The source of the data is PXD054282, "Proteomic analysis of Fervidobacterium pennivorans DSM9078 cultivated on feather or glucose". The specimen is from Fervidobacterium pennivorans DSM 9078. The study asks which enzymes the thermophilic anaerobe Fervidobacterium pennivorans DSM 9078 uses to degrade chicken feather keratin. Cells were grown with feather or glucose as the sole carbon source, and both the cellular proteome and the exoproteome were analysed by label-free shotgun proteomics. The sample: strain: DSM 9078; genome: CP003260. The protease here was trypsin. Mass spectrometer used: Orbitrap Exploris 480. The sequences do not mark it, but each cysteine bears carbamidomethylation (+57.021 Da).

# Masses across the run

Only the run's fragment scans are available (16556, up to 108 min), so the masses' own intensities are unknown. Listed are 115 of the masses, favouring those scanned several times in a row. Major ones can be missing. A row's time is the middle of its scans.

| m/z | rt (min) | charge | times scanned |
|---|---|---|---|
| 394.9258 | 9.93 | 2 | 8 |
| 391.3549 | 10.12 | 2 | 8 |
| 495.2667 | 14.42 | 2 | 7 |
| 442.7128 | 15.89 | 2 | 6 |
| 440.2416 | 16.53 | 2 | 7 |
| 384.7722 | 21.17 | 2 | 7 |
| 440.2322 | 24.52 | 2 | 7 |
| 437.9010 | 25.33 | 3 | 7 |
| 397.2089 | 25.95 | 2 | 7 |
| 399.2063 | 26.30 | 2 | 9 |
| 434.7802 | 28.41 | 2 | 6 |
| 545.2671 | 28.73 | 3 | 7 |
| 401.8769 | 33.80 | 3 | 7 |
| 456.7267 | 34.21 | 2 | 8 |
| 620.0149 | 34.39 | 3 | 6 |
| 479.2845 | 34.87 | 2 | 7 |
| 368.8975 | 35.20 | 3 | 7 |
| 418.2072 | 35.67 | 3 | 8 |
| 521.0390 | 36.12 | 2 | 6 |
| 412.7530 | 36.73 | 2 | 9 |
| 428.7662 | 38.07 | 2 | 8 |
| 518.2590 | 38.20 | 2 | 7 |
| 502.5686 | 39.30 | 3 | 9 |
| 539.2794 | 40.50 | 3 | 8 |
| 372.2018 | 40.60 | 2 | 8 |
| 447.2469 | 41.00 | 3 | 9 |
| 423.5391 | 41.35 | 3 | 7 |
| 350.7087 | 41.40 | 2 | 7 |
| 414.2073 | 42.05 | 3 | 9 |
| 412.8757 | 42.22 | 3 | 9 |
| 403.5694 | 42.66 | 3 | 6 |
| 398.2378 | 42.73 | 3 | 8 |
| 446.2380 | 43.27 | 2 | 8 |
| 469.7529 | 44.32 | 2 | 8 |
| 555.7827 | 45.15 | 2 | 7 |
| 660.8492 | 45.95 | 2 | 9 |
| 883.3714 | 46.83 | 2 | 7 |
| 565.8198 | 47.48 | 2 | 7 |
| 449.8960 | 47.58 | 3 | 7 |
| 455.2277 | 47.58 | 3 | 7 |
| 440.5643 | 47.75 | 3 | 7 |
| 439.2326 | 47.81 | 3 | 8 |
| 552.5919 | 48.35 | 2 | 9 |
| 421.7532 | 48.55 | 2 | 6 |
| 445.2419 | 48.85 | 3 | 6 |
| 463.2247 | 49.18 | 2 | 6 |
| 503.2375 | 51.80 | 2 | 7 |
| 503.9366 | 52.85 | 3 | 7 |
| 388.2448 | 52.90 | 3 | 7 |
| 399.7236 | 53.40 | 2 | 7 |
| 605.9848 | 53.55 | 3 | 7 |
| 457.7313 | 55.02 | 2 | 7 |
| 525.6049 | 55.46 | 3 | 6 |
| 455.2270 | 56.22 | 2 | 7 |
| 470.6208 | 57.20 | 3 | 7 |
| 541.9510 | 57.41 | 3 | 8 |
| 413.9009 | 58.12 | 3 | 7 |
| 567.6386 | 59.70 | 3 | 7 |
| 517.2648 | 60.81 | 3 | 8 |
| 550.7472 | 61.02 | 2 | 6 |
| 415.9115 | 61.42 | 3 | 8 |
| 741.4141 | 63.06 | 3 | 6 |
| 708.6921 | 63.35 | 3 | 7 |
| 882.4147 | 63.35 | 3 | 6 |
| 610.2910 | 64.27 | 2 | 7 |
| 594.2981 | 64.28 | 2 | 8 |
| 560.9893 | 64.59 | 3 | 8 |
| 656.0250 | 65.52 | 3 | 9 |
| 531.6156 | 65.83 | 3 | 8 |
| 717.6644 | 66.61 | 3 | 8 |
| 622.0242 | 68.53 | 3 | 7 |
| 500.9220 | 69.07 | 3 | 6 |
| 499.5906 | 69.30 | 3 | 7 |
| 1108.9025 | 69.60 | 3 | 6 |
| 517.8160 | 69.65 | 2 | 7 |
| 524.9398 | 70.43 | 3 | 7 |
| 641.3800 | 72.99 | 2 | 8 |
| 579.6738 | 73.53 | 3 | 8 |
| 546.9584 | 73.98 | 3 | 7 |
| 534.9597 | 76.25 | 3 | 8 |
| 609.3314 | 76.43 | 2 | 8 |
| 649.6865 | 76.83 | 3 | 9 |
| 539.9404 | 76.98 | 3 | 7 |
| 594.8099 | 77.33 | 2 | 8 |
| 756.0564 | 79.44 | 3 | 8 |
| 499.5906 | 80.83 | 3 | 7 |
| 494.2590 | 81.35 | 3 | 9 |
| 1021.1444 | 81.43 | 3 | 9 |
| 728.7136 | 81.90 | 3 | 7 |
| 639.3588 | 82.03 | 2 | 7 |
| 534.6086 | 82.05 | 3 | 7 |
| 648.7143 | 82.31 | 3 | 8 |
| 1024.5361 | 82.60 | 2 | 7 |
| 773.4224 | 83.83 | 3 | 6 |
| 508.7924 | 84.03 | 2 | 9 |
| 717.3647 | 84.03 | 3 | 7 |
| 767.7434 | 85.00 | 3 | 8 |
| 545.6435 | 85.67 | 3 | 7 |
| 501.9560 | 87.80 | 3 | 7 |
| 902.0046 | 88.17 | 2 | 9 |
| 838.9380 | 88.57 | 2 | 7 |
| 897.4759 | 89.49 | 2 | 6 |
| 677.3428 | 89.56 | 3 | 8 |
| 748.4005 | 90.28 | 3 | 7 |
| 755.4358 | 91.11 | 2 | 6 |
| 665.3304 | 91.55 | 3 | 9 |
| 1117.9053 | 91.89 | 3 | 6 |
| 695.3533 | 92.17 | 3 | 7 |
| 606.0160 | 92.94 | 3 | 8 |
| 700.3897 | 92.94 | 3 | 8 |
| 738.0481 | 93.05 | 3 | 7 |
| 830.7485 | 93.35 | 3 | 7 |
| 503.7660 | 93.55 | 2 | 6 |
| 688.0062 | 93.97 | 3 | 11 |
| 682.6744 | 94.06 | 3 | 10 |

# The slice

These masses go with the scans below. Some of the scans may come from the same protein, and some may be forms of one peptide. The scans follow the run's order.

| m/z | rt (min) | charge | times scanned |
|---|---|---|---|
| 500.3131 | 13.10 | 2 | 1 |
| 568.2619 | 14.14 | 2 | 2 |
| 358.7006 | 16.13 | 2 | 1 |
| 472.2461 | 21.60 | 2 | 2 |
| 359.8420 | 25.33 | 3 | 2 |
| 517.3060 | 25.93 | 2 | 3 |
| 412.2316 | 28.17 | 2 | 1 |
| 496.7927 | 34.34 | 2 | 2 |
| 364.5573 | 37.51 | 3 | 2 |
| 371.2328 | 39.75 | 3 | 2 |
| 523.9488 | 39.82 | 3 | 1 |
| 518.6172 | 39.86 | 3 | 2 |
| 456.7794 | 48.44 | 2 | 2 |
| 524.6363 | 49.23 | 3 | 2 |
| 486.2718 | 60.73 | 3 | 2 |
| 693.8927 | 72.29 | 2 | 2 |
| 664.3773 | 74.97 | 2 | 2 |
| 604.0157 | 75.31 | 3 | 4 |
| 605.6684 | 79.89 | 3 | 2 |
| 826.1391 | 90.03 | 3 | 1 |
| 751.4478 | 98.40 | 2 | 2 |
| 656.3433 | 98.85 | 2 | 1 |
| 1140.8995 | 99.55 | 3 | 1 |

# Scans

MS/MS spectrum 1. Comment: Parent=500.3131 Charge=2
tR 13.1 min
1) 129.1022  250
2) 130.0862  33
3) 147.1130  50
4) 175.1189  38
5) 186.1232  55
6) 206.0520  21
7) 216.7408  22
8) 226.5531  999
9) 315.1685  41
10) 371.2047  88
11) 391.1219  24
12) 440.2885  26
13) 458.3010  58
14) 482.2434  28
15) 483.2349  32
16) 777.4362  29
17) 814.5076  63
Plausible peptides:
  GKEVKPTLK | confident, 99%
Fragment annotation:
* 147.1130 = y1 +K
* 458.3010 = y4 +PTL
* 814.5076 = y7 +EVK
* 186.1232 = b2 +GK
* 315.1685 = b3 +E
* 129.1022 = y1-18
* 130.0862 = y1-17
* 440.2885 = y4-18

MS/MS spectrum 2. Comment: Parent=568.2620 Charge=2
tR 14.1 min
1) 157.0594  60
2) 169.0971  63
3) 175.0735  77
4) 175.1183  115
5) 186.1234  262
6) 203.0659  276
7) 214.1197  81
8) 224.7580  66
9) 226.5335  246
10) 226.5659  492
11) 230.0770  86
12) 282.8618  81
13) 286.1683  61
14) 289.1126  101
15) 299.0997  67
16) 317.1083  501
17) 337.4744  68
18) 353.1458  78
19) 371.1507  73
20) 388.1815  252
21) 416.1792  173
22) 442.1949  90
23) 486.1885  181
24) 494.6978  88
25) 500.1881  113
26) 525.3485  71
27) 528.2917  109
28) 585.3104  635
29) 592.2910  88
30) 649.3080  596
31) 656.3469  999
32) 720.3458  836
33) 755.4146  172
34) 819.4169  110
Plausible peptides:
  SDNVAGGAM[+15.9949]AAR | confident, 99%
Fragment annotation:
* 175.1183 = y1 +R
* 592.2910 = y6
* 649.3080 = y7 +G
* 720.3458 = y8 +A
* 819.4169 = y9 +V
* 203.0659 = b2 +SD
* 317.1083 = b3 +N
* 416.1792 = b4 +V
* 528.2917 = y6-64
* 585.3104 = y7-64
* 656.3469 = y8-64
* 755.4146 = y9-64
* 299.0997 = b3-18
* 175.0735 = a2
* 289.1126 = a3
* 388.1815 = a4

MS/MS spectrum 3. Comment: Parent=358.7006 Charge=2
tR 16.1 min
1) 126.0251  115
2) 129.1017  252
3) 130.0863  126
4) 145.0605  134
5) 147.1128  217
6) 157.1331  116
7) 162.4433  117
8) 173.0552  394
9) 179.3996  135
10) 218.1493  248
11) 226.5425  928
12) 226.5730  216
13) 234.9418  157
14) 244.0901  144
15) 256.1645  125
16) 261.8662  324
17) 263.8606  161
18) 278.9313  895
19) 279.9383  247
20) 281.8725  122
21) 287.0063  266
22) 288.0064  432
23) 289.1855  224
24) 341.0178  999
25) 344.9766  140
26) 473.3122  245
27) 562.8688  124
Plausible peptides:
  DGALAAAK | confident, 98%
Fragment annotation:
* 147.1128 = y1 +K
* 218.1493 = y2 +A
* 289.1855 = y3 +A
* 473.3122 = y5 +LA
* 173.0552 = b2 +DG
* 244.0901 = b3 +A
* 129.1017 = y1-18
* 130.0863 = y1-17
* 145.0605 = a2
* 256.1645 = ALA internal

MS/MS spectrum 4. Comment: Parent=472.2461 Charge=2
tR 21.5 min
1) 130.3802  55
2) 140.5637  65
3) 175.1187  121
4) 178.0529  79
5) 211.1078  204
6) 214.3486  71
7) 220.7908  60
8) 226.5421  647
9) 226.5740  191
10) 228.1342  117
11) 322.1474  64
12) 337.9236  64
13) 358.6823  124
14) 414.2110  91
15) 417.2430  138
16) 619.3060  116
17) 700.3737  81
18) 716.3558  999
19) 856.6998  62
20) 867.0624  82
Plausible peptides:
  VQPSDIER | confident, 99%
Fragment annotation:
* 175.1187 = y1 +R
* 417.2430 = y3 +IE
* 619.3060 = y5 +SD
* 716.3558 = y6 +P
* 358.6823 = y6(2+)
* 228.1342 = b2 +VQ
* 211.1078 = b2-17

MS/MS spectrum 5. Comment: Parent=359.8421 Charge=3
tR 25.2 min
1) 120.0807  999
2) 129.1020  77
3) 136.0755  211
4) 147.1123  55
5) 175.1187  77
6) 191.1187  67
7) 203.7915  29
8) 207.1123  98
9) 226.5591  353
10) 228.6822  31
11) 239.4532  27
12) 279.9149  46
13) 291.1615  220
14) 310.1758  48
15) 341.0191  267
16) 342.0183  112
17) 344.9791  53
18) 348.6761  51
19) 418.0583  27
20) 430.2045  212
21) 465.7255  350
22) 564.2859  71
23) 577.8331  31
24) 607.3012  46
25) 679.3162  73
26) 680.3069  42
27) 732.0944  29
Plausible peptides:
  FAYDSYRR | confident, 99%
Fragment annotation:
* 175.1187 = y1 +R
* 291.1615 = y4(2+) +SYR
* 348.6761 = y5(2+) +D
* 430.2045 = y6(2+) +Y
* 465.7255 = y7(2+) +A
* 564.2859 = y4-17
* 679.3162 = y5-17
* 191.1187 = a2
* 120.0807 = immonium F
* 136.0755 = immonium Y

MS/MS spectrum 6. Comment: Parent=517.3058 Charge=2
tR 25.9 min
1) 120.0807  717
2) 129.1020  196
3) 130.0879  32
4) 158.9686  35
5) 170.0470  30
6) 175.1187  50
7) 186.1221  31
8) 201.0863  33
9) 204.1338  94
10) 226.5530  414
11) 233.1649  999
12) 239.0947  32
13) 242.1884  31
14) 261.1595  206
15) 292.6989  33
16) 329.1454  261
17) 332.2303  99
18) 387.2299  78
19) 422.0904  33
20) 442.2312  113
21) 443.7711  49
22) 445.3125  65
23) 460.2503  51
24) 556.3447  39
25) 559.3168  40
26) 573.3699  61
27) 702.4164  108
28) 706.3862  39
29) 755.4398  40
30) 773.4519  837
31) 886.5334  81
Plausible peptides:
  FIAEQLKGK | confident, 99%
Fragment annotation:
* 204.1338 = y2 +GK
* 332.2303 = y3 +K
* 445.3125 = y4 +L
* 573.3699 = y5 +Q
* 702.4164 = y6 +E
* 773.4519 = y7 +A
* 387.2299 = y7(2+)
* 886.5334 = y8 +I
* 443.7711 = y8(2+)
* 261.1595 = b2 +FI
* 129.1020 = y1-18
* 130.0879 = y1-17
* 186.1221 = y2-18
* 556.3447 = y5-17
* 755.4398 = y7-18
* 233.1649 = a2
* 201.0863 = AE internal
* 242.1884 = LK internal
* 329.1454 = AEQ internal
* 442.2312 = IAEQ internal
* 120.0807 = immonium F

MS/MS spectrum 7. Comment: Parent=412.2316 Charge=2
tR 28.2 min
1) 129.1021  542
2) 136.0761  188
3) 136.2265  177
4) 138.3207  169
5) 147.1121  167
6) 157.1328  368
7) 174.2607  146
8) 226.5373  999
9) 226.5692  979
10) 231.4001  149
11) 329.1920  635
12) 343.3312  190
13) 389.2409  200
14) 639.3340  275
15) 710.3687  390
Plausible peptides:
  LASYLEK | probable, 90%
Fragment annotation:
* 147.1121 = y1 +K
* 389.2409 = y3 +LE
* 639.3340 = y5 +SY
* 710.3687 = y6 +A
* 129.1021 = y1-18
* 157.1328 = a2
* 136.0761 = immonium Y

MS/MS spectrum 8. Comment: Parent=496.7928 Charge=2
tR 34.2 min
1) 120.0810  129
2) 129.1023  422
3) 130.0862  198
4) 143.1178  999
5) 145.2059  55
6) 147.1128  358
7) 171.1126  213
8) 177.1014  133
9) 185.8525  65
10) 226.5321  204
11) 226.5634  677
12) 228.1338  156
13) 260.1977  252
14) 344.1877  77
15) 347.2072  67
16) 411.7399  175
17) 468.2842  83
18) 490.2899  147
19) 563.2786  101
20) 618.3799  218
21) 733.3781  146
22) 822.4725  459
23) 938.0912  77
Plausible peptides:
  GLGFKTELK | confident, 99%
Fragment annotation:
* 147.1128 = y1 +K
* 260.1977 = y2 +L
* 490.2899 = y4 +TE
* 618.3799 = y5 +K
* 822.4725 = y7 +GF
* 411.7399 = y7(2+)
* 468.2842 = y8(2+) +L
* 171.1126 = b2 +GL
* 228.1338 = b3 +G
* 733.3781 = b7
* 129.1023 = y1-18
* 130.0862 = y1-17
* 143.1178 = a2
* 120.0810 = immonium F

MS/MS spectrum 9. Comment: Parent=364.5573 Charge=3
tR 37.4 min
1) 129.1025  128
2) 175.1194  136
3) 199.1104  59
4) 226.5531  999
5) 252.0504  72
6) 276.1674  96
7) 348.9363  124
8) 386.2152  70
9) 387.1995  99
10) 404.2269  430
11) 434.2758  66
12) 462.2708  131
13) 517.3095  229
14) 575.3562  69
Plausible peptides:
  GKLYILQTR | confident, 99%
Fragment annotation:
* 175.1194 = y1 +R
* 276.1674 = y2 +T
* 404.2269 = y3 +Q
* 517.3095 = y4 +L
* 462.2708 = b4
* 575.3562 = b5 +I
* 386.2152 = y3-18
* 387.1995 = y3-17
* 434.2758 = a4

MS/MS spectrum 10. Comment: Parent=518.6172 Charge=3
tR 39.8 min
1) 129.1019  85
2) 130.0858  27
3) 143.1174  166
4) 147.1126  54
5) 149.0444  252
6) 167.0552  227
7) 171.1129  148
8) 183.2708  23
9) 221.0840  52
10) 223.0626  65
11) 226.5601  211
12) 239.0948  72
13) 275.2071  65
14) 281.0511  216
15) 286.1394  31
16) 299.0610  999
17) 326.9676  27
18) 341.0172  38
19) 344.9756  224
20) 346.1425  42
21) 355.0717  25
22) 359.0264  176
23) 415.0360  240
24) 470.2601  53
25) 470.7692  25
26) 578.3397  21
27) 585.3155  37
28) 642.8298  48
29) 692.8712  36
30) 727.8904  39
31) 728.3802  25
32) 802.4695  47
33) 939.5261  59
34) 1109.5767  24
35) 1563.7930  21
Plausible peptides:
  VAVDMVHEGLIDKK | confident, 99%
Fragment annotation:
* 147.1126 = y1 +K
* 275.2071 = y2 +K
* 802.4695 = y7
* 939.5261 = y8 +H
* 470.2601 = y8(2+)
* 585.3155 = y10(2+) +MV
* 642.8298 = y11(2+) +D
* 727.8904 = y13(2+) +AV
* 171.1129 = b2 +VA
* 129.1019 = y1-18
* 130.0858 = y1-17
* 143.1174 = a2

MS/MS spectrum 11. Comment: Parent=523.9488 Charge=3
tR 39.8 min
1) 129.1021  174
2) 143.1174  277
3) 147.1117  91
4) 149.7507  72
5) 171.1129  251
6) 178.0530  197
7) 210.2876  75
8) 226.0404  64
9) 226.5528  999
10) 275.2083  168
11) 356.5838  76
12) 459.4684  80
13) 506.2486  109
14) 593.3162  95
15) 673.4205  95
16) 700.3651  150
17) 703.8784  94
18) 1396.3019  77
Compared with scan 10, this peptide measures about 15.99 Da heavier. Shared peaks include scan 10's b2, y1 and y2. Moved by the same mass, divided by the ion's charge: that scan's y10(2+) to 593.3162.
Plausible peptides:
  VAVDM[+15.9949]VHEGLIDKK | probable, 90%
Fragment annotation:
* 147.1117 = y1 +K
* 275.2083 = y2 +K
* 673.4205 = y6
* 593.3162 = y10(2+)
* 700.3651 = y12(2+) +VD
* 171.1129 = b2 +VA
* 129.1021 = y1-18
* 143.1174 = a2

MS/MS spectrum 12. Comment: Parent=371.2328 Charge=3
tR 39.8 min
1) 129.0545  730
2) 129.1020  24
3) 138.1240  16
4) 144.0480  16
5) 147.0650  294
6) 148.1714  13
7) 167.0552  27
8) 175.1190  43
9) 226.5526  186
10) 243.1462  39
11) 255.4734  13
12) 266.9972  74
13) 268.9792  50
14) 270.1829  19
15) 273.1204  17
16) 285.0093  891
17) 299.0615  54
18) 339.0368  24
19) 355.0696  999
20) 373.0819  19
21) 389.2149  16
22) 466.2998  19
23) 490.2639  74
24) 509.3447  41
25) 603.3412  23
Plausible peptides:
  AKIPVITVDR | probable, 90%
Fragment annotation:
* 175.1190 = y1 +R
* 389.2149 = y3 +VD
* 490.2639 = y4 +T
* 603.3412 = y5 +I
* 509.3447 = b5
* 273.1204 = y2-17

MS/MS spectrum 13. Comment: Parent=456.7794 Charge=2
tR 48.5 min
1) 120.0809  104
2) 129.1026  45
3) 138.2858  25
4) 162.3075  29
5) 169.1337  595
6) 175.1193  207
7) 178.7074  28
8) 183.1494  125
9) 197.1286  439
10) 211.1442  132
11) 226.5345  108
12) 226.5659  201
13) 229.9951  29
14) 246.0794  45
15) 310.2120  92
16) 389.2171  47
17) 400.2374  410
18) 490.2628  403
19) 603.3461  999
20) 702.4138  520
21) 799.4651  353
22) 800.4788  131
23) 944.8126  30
Relative to scan 12, this peptide measures about 199.13 Da lighter. The peaks in common include scan 12's y1, y3, y4 and y5. Moved by the same mass: that scan's b5 to 310.2120 (b3 here).
Plausible peptides:
  IPVITVDR | confident, 99%
Fragment annotation:
* 175.1193 = y1 +R
* 389.2171 = y3 +VD
* 490.2628 = y4 +T
* 603.3461 = y5 +I
* 702.4138 = y6 +V
* 799.4651 = y7 +P
* 400.2374 = y7(2+)
* 211.1442 = b2 +IP
* 310.2120 = b3 +V
* 183.1494 = a2
* 169.1337 = PV-28 internal
* 197.1286 = PV internal

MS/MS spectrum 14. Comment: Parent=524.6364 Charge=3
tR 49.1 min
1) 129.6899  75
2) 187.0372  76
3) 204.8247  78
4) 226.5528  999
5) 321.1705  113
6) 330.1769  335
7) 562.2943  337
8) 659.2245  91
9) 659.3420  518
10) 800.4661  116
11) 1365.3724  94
Plausible peptides:
  GKVVM[+15.9949]LVGIPGTSAAR | possible, 60%
Fragment annotation:
* 562.2943 = y6
* 659.3420 = y7 +P
* 330.1769 = y7(2+)
* 800.4661 = b8
* 321.1705 = y7-18(2+)

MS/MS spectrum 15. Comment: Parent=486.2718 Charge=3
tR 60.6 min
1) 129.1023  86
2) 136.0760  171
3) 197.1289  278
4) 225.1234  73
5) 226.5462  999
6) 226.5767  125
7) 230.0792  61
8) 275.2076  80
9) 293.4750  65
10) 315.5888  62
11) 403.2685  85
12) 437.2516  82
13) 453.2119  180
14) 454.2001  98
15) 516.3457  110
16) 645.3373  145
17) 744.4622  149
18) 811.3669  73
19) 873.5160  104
Plausible peptides:
  QLNDIEDLIQKK | probable, 90%
Fragment annotation:
* 275.2076 = y2 +KK
* 403.2685 = y3 +Q
* 516.3457 = y4 +I
* 744.4622 = y6 +DL
* 873.5160 = y7 +E
* 437.2516 = y7(2+)
* 129.1023 = y1-18
* 225.1234 = b2-17
* 453.2119 = b4-18
* 454.2001 = b4-17

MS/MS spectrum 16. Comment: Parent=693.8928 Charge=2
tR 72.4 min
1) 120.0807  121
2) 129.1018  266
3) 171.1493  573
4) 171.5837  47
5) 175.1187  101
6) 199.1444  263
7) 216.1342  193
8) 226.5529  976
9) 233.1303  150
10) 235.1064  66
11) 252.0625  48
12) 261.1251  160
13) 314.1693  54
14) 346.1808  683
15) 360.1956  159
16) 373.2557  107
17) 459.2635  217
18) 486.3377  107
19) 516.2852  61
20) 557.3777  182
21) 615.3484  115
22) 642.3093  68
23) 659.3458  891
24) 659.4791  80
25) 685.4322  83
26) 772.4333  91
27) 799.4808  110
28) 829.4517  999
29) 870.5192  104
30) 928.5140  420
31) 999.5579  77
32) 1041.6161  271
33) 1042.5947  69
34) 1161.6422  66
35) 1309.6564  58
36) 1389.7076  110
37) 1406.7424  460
Plausible peptides:
  VVM[+15.9949]LVGIPGTSAAR | confident, 99%
Fragment annotation:
* 175.1187 = y1 +R
* 659.3458 = y7
* 772.4333 = y8 +I
* 829.4517 = y9 +G
* 928.5140 = y10 +V
* 1041.6161 = y11 +L
* 199.1444 = b2 +VV
* 346.1808 = b3 +M[+15.9949]
* 459.2635 = b4 +L
* 615.3484 = b6 +VG
* 642.3093 = y7-17
* 171.1493 = a2
* 233.1303 = M[+15.9949]L-28 internal
* 261.1251 = M[+15.9949]L internal
* 360.1956 = VM[+15.9949]L internal
Further peaks fit a co-eluting peptide: VVDFSKPYFEANQAIVVR (3+), giving b3 314.1693, y3 373.2557, y4 486.3377, y5 557.3777, y6 685.4322, y7 799.4808, y8 870.5192, y9 999.5579, y12 1406.7424

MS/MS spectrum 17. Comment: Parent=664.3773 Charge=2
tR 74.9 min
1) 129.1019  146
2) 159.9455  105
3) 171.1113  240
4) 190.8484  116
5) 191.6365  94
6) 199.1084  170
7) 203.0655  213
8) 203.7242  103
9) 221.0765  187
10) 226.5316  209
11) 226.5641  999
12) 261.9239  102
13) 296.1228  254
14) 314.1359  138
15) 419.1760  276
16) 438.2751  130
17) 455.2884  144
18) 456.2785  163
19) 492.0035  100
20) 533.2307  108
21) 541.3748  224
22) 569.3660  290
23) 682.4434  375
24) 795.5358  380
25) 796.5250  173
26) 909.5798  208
Plausible peptides:
  KVDLIIINPTDS | confident, 99%
Fragment annotation:
* 221.0765 = y2 +DS
* 419.1760 = y4 +PT
* 533.2307 = y5 +N
* 456.2785 = b4
* 569.3660 = b5 +I
* 682.4434 = b6 +I
* 795.5358 = b7 +I
* 909.5798 = b8 +N
* 455.2884 = b8(2+)
* 203.0655 = y2-18
* 438.2751 = b4-18
* 171.1113 = PT-28 internal
* 199.1084 = PT internal
* 296.1228 = PTD-18 internal
* 314.1359 = PTD internal

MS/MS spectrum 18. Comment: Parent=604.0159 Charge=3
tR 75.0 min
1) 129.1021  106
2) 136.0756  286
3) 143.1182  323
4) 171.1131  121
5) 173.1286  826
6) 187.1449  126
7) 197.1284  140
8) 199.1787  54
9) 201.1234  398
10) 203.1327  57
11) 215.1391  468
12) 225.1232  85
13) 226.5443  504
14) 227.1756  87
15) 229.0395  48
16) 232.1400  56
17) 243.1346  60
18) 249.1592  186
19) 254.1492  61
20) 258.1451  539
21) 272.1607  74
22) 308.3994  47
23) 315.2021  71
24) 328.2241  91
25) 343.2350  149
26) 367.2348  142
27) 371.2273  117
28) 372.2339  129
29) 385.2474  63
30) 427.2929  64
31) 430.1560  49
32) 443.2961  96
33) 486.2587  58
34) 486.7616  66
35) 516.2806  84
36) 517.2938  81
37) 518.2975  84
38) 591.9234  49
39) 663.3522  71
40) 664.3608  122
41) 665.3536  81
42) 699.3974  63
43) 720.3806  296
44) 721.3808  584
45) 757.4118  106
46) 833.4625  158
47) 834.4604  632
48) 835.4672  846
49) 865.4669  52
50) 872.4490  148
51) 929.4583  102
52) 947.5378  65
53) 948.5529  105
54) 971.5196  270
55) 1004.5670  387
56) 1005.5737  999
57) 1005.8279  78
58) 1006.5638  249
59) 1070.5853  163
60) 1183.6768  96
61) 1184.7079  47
Plausible peptides:
  ELGITLLVVDAQDKPAK | confident, 99%
Fragment annotation:
* 315.2021 = y3 +PAK
* 443.2961 = y4 +K
* 757.4118 = y7 +AQD
* 872.4490 = y8 +D
* 971.5196 = y9 +V
* 486.2587 = y9(2+)
* 1070.5853 = y10 +V
* 1183.6768 = y11 +L
* 699.3974 = y13(2+) +TL
* 243.1346 = b2 +EL
* 129.1021 = y1-18
* 201.1234 = y2-17
* 225.1232 = b2-18
* 215.1391 = a2
* 272.1607 = a3
* 486.7616 = y9(2+)+i

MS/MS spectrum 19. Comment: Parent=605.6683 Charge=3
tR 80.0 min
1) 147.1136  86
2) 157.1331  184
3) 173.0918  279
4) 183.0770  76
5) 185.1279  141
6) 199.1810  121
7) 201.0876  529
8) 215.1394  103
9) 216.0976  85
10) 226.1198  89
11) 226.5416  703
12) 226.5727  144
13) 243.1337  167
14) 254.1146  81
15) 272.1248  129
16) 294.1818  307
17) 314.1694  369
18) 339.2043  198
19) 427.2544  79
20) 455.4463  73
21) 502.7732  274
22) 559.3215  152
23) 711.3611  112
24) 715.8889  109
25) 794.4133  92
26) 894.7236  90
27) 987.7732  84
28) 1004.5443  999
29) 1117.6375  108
Plausible peptides:
  EAALAELLPLQKEDFK | confident, 99%
Fragment annotation:
* 147.1136 = y1 +K
* 294.1818 = y2 +F
* 794.4133 = y6
* 1004.5443 = y8 +PL
* 502.7732 = y8(2+)
* 1117.6375 = y9 +L
* 559.3215 = y9(2+)
* 715.8889 = y12(2+) +AEL
* 201.0876 = b2 +EA
* 272.1248 = b3 +A
* 183.0770 = b2-18
* 254.1146 = b3-18
* 173.0918 = a2
* 157.1331 = AL-28 internal
* 185.1279 = AL internal
* 215.1394 = EL-28 internal
* 243.1337 = EL internal
* 314.1694 = LAE internal
* 339.2043 = PLQ internal
* 427.2544 = LAEL internal

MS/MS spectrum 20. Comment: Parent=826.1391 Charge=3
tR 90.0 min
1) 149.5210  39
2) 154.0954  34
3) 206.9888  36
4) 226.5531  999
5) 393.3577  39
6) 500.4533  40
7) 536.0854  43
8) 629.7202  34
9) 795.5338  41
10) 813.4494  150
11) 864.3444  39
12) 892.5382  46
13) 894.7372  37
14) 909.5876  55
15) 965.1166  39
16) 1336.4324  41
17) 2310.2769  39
Plausible peptides:
  KVDLIIINPTDSAAIVPAIEAANK | possible, 60%
Fragment annotation:
* 813.4494 = y8
* 795.5338 = b7
* 909.5876 = b8 +N
* 892.5382 = b8-17

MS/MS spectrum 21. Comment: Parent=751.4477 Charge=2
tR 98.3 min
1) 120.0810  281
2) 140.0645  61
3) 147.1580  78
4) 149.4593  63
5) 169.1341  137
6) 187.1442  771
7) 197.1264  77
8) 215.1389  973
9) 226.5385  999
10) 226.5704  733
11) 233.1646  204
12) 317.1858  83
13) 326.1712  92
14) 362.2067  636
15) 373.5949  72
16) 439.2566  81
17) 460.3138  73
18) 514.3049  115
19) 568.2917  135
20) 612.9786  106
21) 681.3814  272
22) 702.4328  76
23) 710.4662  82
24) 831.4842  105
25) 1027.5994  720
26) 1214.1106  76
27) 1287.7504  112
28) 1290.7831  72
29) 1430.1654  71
Plausible peptides:
  TIFIPVELELVTK | confident, 99%
Fragment annotation:
* 460.3138 = y4
* 702.4328 = y6 +LE
* 831.4842 = y7 +E
* 1027.5994 = y9 +PV
* 514.3049 = y9(2+)
* 1287.7504 = y11 +FI
* 215.1389 = b2 +TI
* 362.2067 = b3 +F
* 197.1264 = b2-18
* 187.1442 = a2
* 326.1712 = PVE internal
* 439.2566 = IPVE internal
* 681.3814 = PVELEL internal
* 120.0810 = immonium F

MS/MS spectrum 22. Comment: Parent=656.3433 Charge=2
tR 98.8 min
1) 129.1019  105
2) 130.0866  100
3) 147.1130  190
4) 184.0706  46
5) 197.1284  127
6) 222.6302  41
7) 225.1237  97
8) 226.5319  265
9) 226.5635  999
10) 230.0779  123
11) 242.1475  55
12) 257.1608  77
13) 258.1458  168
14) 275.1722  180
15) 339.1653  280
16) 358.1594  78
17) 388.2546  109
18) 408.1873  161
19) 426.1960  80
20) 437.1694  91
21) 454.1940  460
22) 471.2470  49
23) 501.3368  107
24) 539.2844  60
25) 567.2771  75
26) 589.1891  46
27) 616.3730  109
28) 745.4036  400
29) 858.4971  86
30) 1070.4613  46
Plausible peptides:
  [-17.0265]-QLNDIEDLIQK | confident, 99%
Fragment annotation:
* 147.1130 = y1 +K
* 275.1722 = y2 +Q
* 388.2546 = y3 +I
* 501.3368 = y4 +L
* 616.3730 = y5 +D
* 745.4036 = y6 +E
* 858.4971 = y7 +I
* 225.1237 = b2 +[-17.0265]-QL
* 339.1653 = b3 +N
* 454.1940 = b4 +D
* 567.2771 = b5 +I
* 129.1019 = y1-18
* 130.0866 = y1-17
* 257.1608 = y2-18
* 258.1458 = y2-17
* 437.1694 = b4-17
* 197.1284 = a2
* 426.1960 = a4
* 539.2844 = a5
* 230.0779 = ND internal
* 358.1594 = DIE internal
* 471.2470 = IEDL internal

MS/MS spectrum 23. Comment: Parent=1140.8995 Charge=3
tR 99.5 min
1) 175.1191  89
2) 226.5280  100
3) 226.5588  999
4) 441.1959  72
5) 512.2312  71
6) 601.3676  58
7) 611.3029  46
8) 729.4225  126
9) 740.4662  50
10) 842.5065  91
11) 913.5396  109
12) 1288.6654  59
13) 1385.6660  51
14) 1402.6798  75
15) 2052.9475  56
Plausible peptides:
  VMENILQAYPDIDAVFAQNDEMALGAIEAIR | possible, 60%
Fragment annotation:
* 175.1191 = y1 +R
* 601.3676 = y5
* 729.4225 = y7 +GA
* 842.5065 = y8 +L
* 913.5396 = y9 +A
* 1288.6654 = y12 +DEM
* 1402.6798 = y13 +N
* 1385.6660 = y13-17
* 441.1959 = PDID internal
* 512.2312 = PDIDA internal
* 611.3029 = PDIDAV internal

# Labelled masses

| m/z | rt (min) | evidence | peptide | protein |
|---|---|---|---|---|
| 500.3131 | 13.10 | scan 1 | GKEVKPTLK | Pyruvate, phosphate dikinase (H9UBV4) |
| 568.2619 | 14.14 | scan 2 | SDNVAGGAM[+15.9949]AAR | Monosaccharide ABC transporter substrate-binding protein, CUT2 family (H9U9W4) |
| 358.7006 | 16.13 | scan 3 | DGALAAAK | Monosaccharide ABC transporter substrate-binding protein, CUT2 family (H9U9W4) |
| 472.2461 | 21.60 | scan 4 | VQPSDIER | Pyruvate, phosphate dikinase (H9UBV4) |
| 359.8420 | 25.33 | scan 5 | FAYDSYRR | Pyruvate, phosphate dikinase (H9UBV4) |
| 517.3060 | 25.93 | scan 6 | FIAEQLKGK | Monosaccharide ABC transporter substrate-binding protein, CUT2 family (H9U9W4) |
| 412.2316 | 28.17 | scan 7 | LASYLEK | - |
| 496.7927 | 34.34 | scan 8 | GLGFKTELK | Monosaccharide ABC transporter substrate-binding protein, CUT2 family (H9U9W4) |
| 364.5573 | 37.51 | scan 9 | GKLYILQTR | Pyruvate, phosphate dikinase (H9UBV4) |
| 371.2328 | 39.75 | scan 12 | AKIPVITVDR | Monosaccharide ABC transporter substrate-binding protein, CUT2 family (H9U9W4) |
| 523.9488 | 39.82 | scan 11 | VAVDM[+15.9949]VHEGLIDKK | Pyruvate, phosphate dikinase (H9UBV4) |
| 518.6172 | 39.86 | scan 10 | VAVDMVHEGLIDKK | Pyruvate, phosphate dikinase (H9UBV4) |
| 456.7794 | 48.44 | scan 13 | IPVITVDR | Monosaccharide ABC transporter substrate-binding protein, CUT2 family (H9U9W4) |
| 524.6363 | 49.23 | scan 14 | GKVVM[+15.9949]LVGIPGTSAAR (uncertain) | Monosaccharide ABC transporter substrate-binding protein, CUT2 family (H9U9W4), if the peptide is right |
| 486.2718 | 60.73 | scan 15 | QLNDIEDLIQKK | Monosaccharide ABC transporter substrate-binding protein, CUT2 family (H9U9W4) |
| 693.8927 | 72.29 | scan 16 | VVM[+15.9949]LVGIPGTSAAR | Monosaccharide ABC transporter substrate-binding protein, CUT2 family (H9U9W4) |
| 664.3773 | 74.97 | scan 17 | KVDLIIINPTDS | Monosaccharide ABC transporter substrate-binding protein, CUT2 family (H9U9W4) |
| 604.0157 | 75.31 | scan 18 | ELGITLLVVDAQDKPAK | Monosaccharide ABC transporter substrate-binding protein, CUT2 family (H9U9W4) |
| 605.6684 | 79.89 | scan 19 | EAALAELLPLQKEDFK | Pyruvate, phosphate dikinase (H9UBV4) |
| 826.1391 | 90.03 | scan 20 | KVDLIIINPTDSAAIVPAIEAANK (uncertain) | Monosaccharide ABC transporter substrate-binding protein, CUT2 family (H9U9W4), if the peptide is right |
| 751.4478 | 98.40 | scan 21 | TIFIPVELELVTK | Monosaccharide ABC transporter substrate-binding protein, CUT2 family (H9U9W4) |
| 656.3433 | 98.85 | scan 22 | [-17.0265]-QLNDIEDLIQK | Monosaccharide ABC transporter substrate-binding protein, CUT2 family (H9U9W4) |
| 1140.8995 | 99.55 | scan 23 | VMENILQAYPDIDAVFAQNDEMALGAIEAIR (uncertain) | Monosaccharide ABC transporter substrate-binding protein, CUT2 family (H9U9W4), if the peptide is right |

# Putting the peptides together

- Scans 1, 4, 5, 9, 10, 11 and 19: 6 peptides of Pyruvate, phosphate dikinase (Ferpe_0884, H9UBV4). These scans cover residues 133-140, 334-342, 354-367, 373-380, 594-609 and 825-833 of its 881 residues.
- Scans 2, 3, 6, 8, 12, 13, 15, 16, 17, 18, 21 and 22: 12 peptides of Monosaccharide ABC transporter substrate-binding protein, CUT2 family (Ferpe_0154, H9U9W4). These scans cover residues 39-86, 99-108, 121-141, 144-157, 160-168 and 276-288 of its 290 residues. Scans 14, 20 and 23 may belong here too.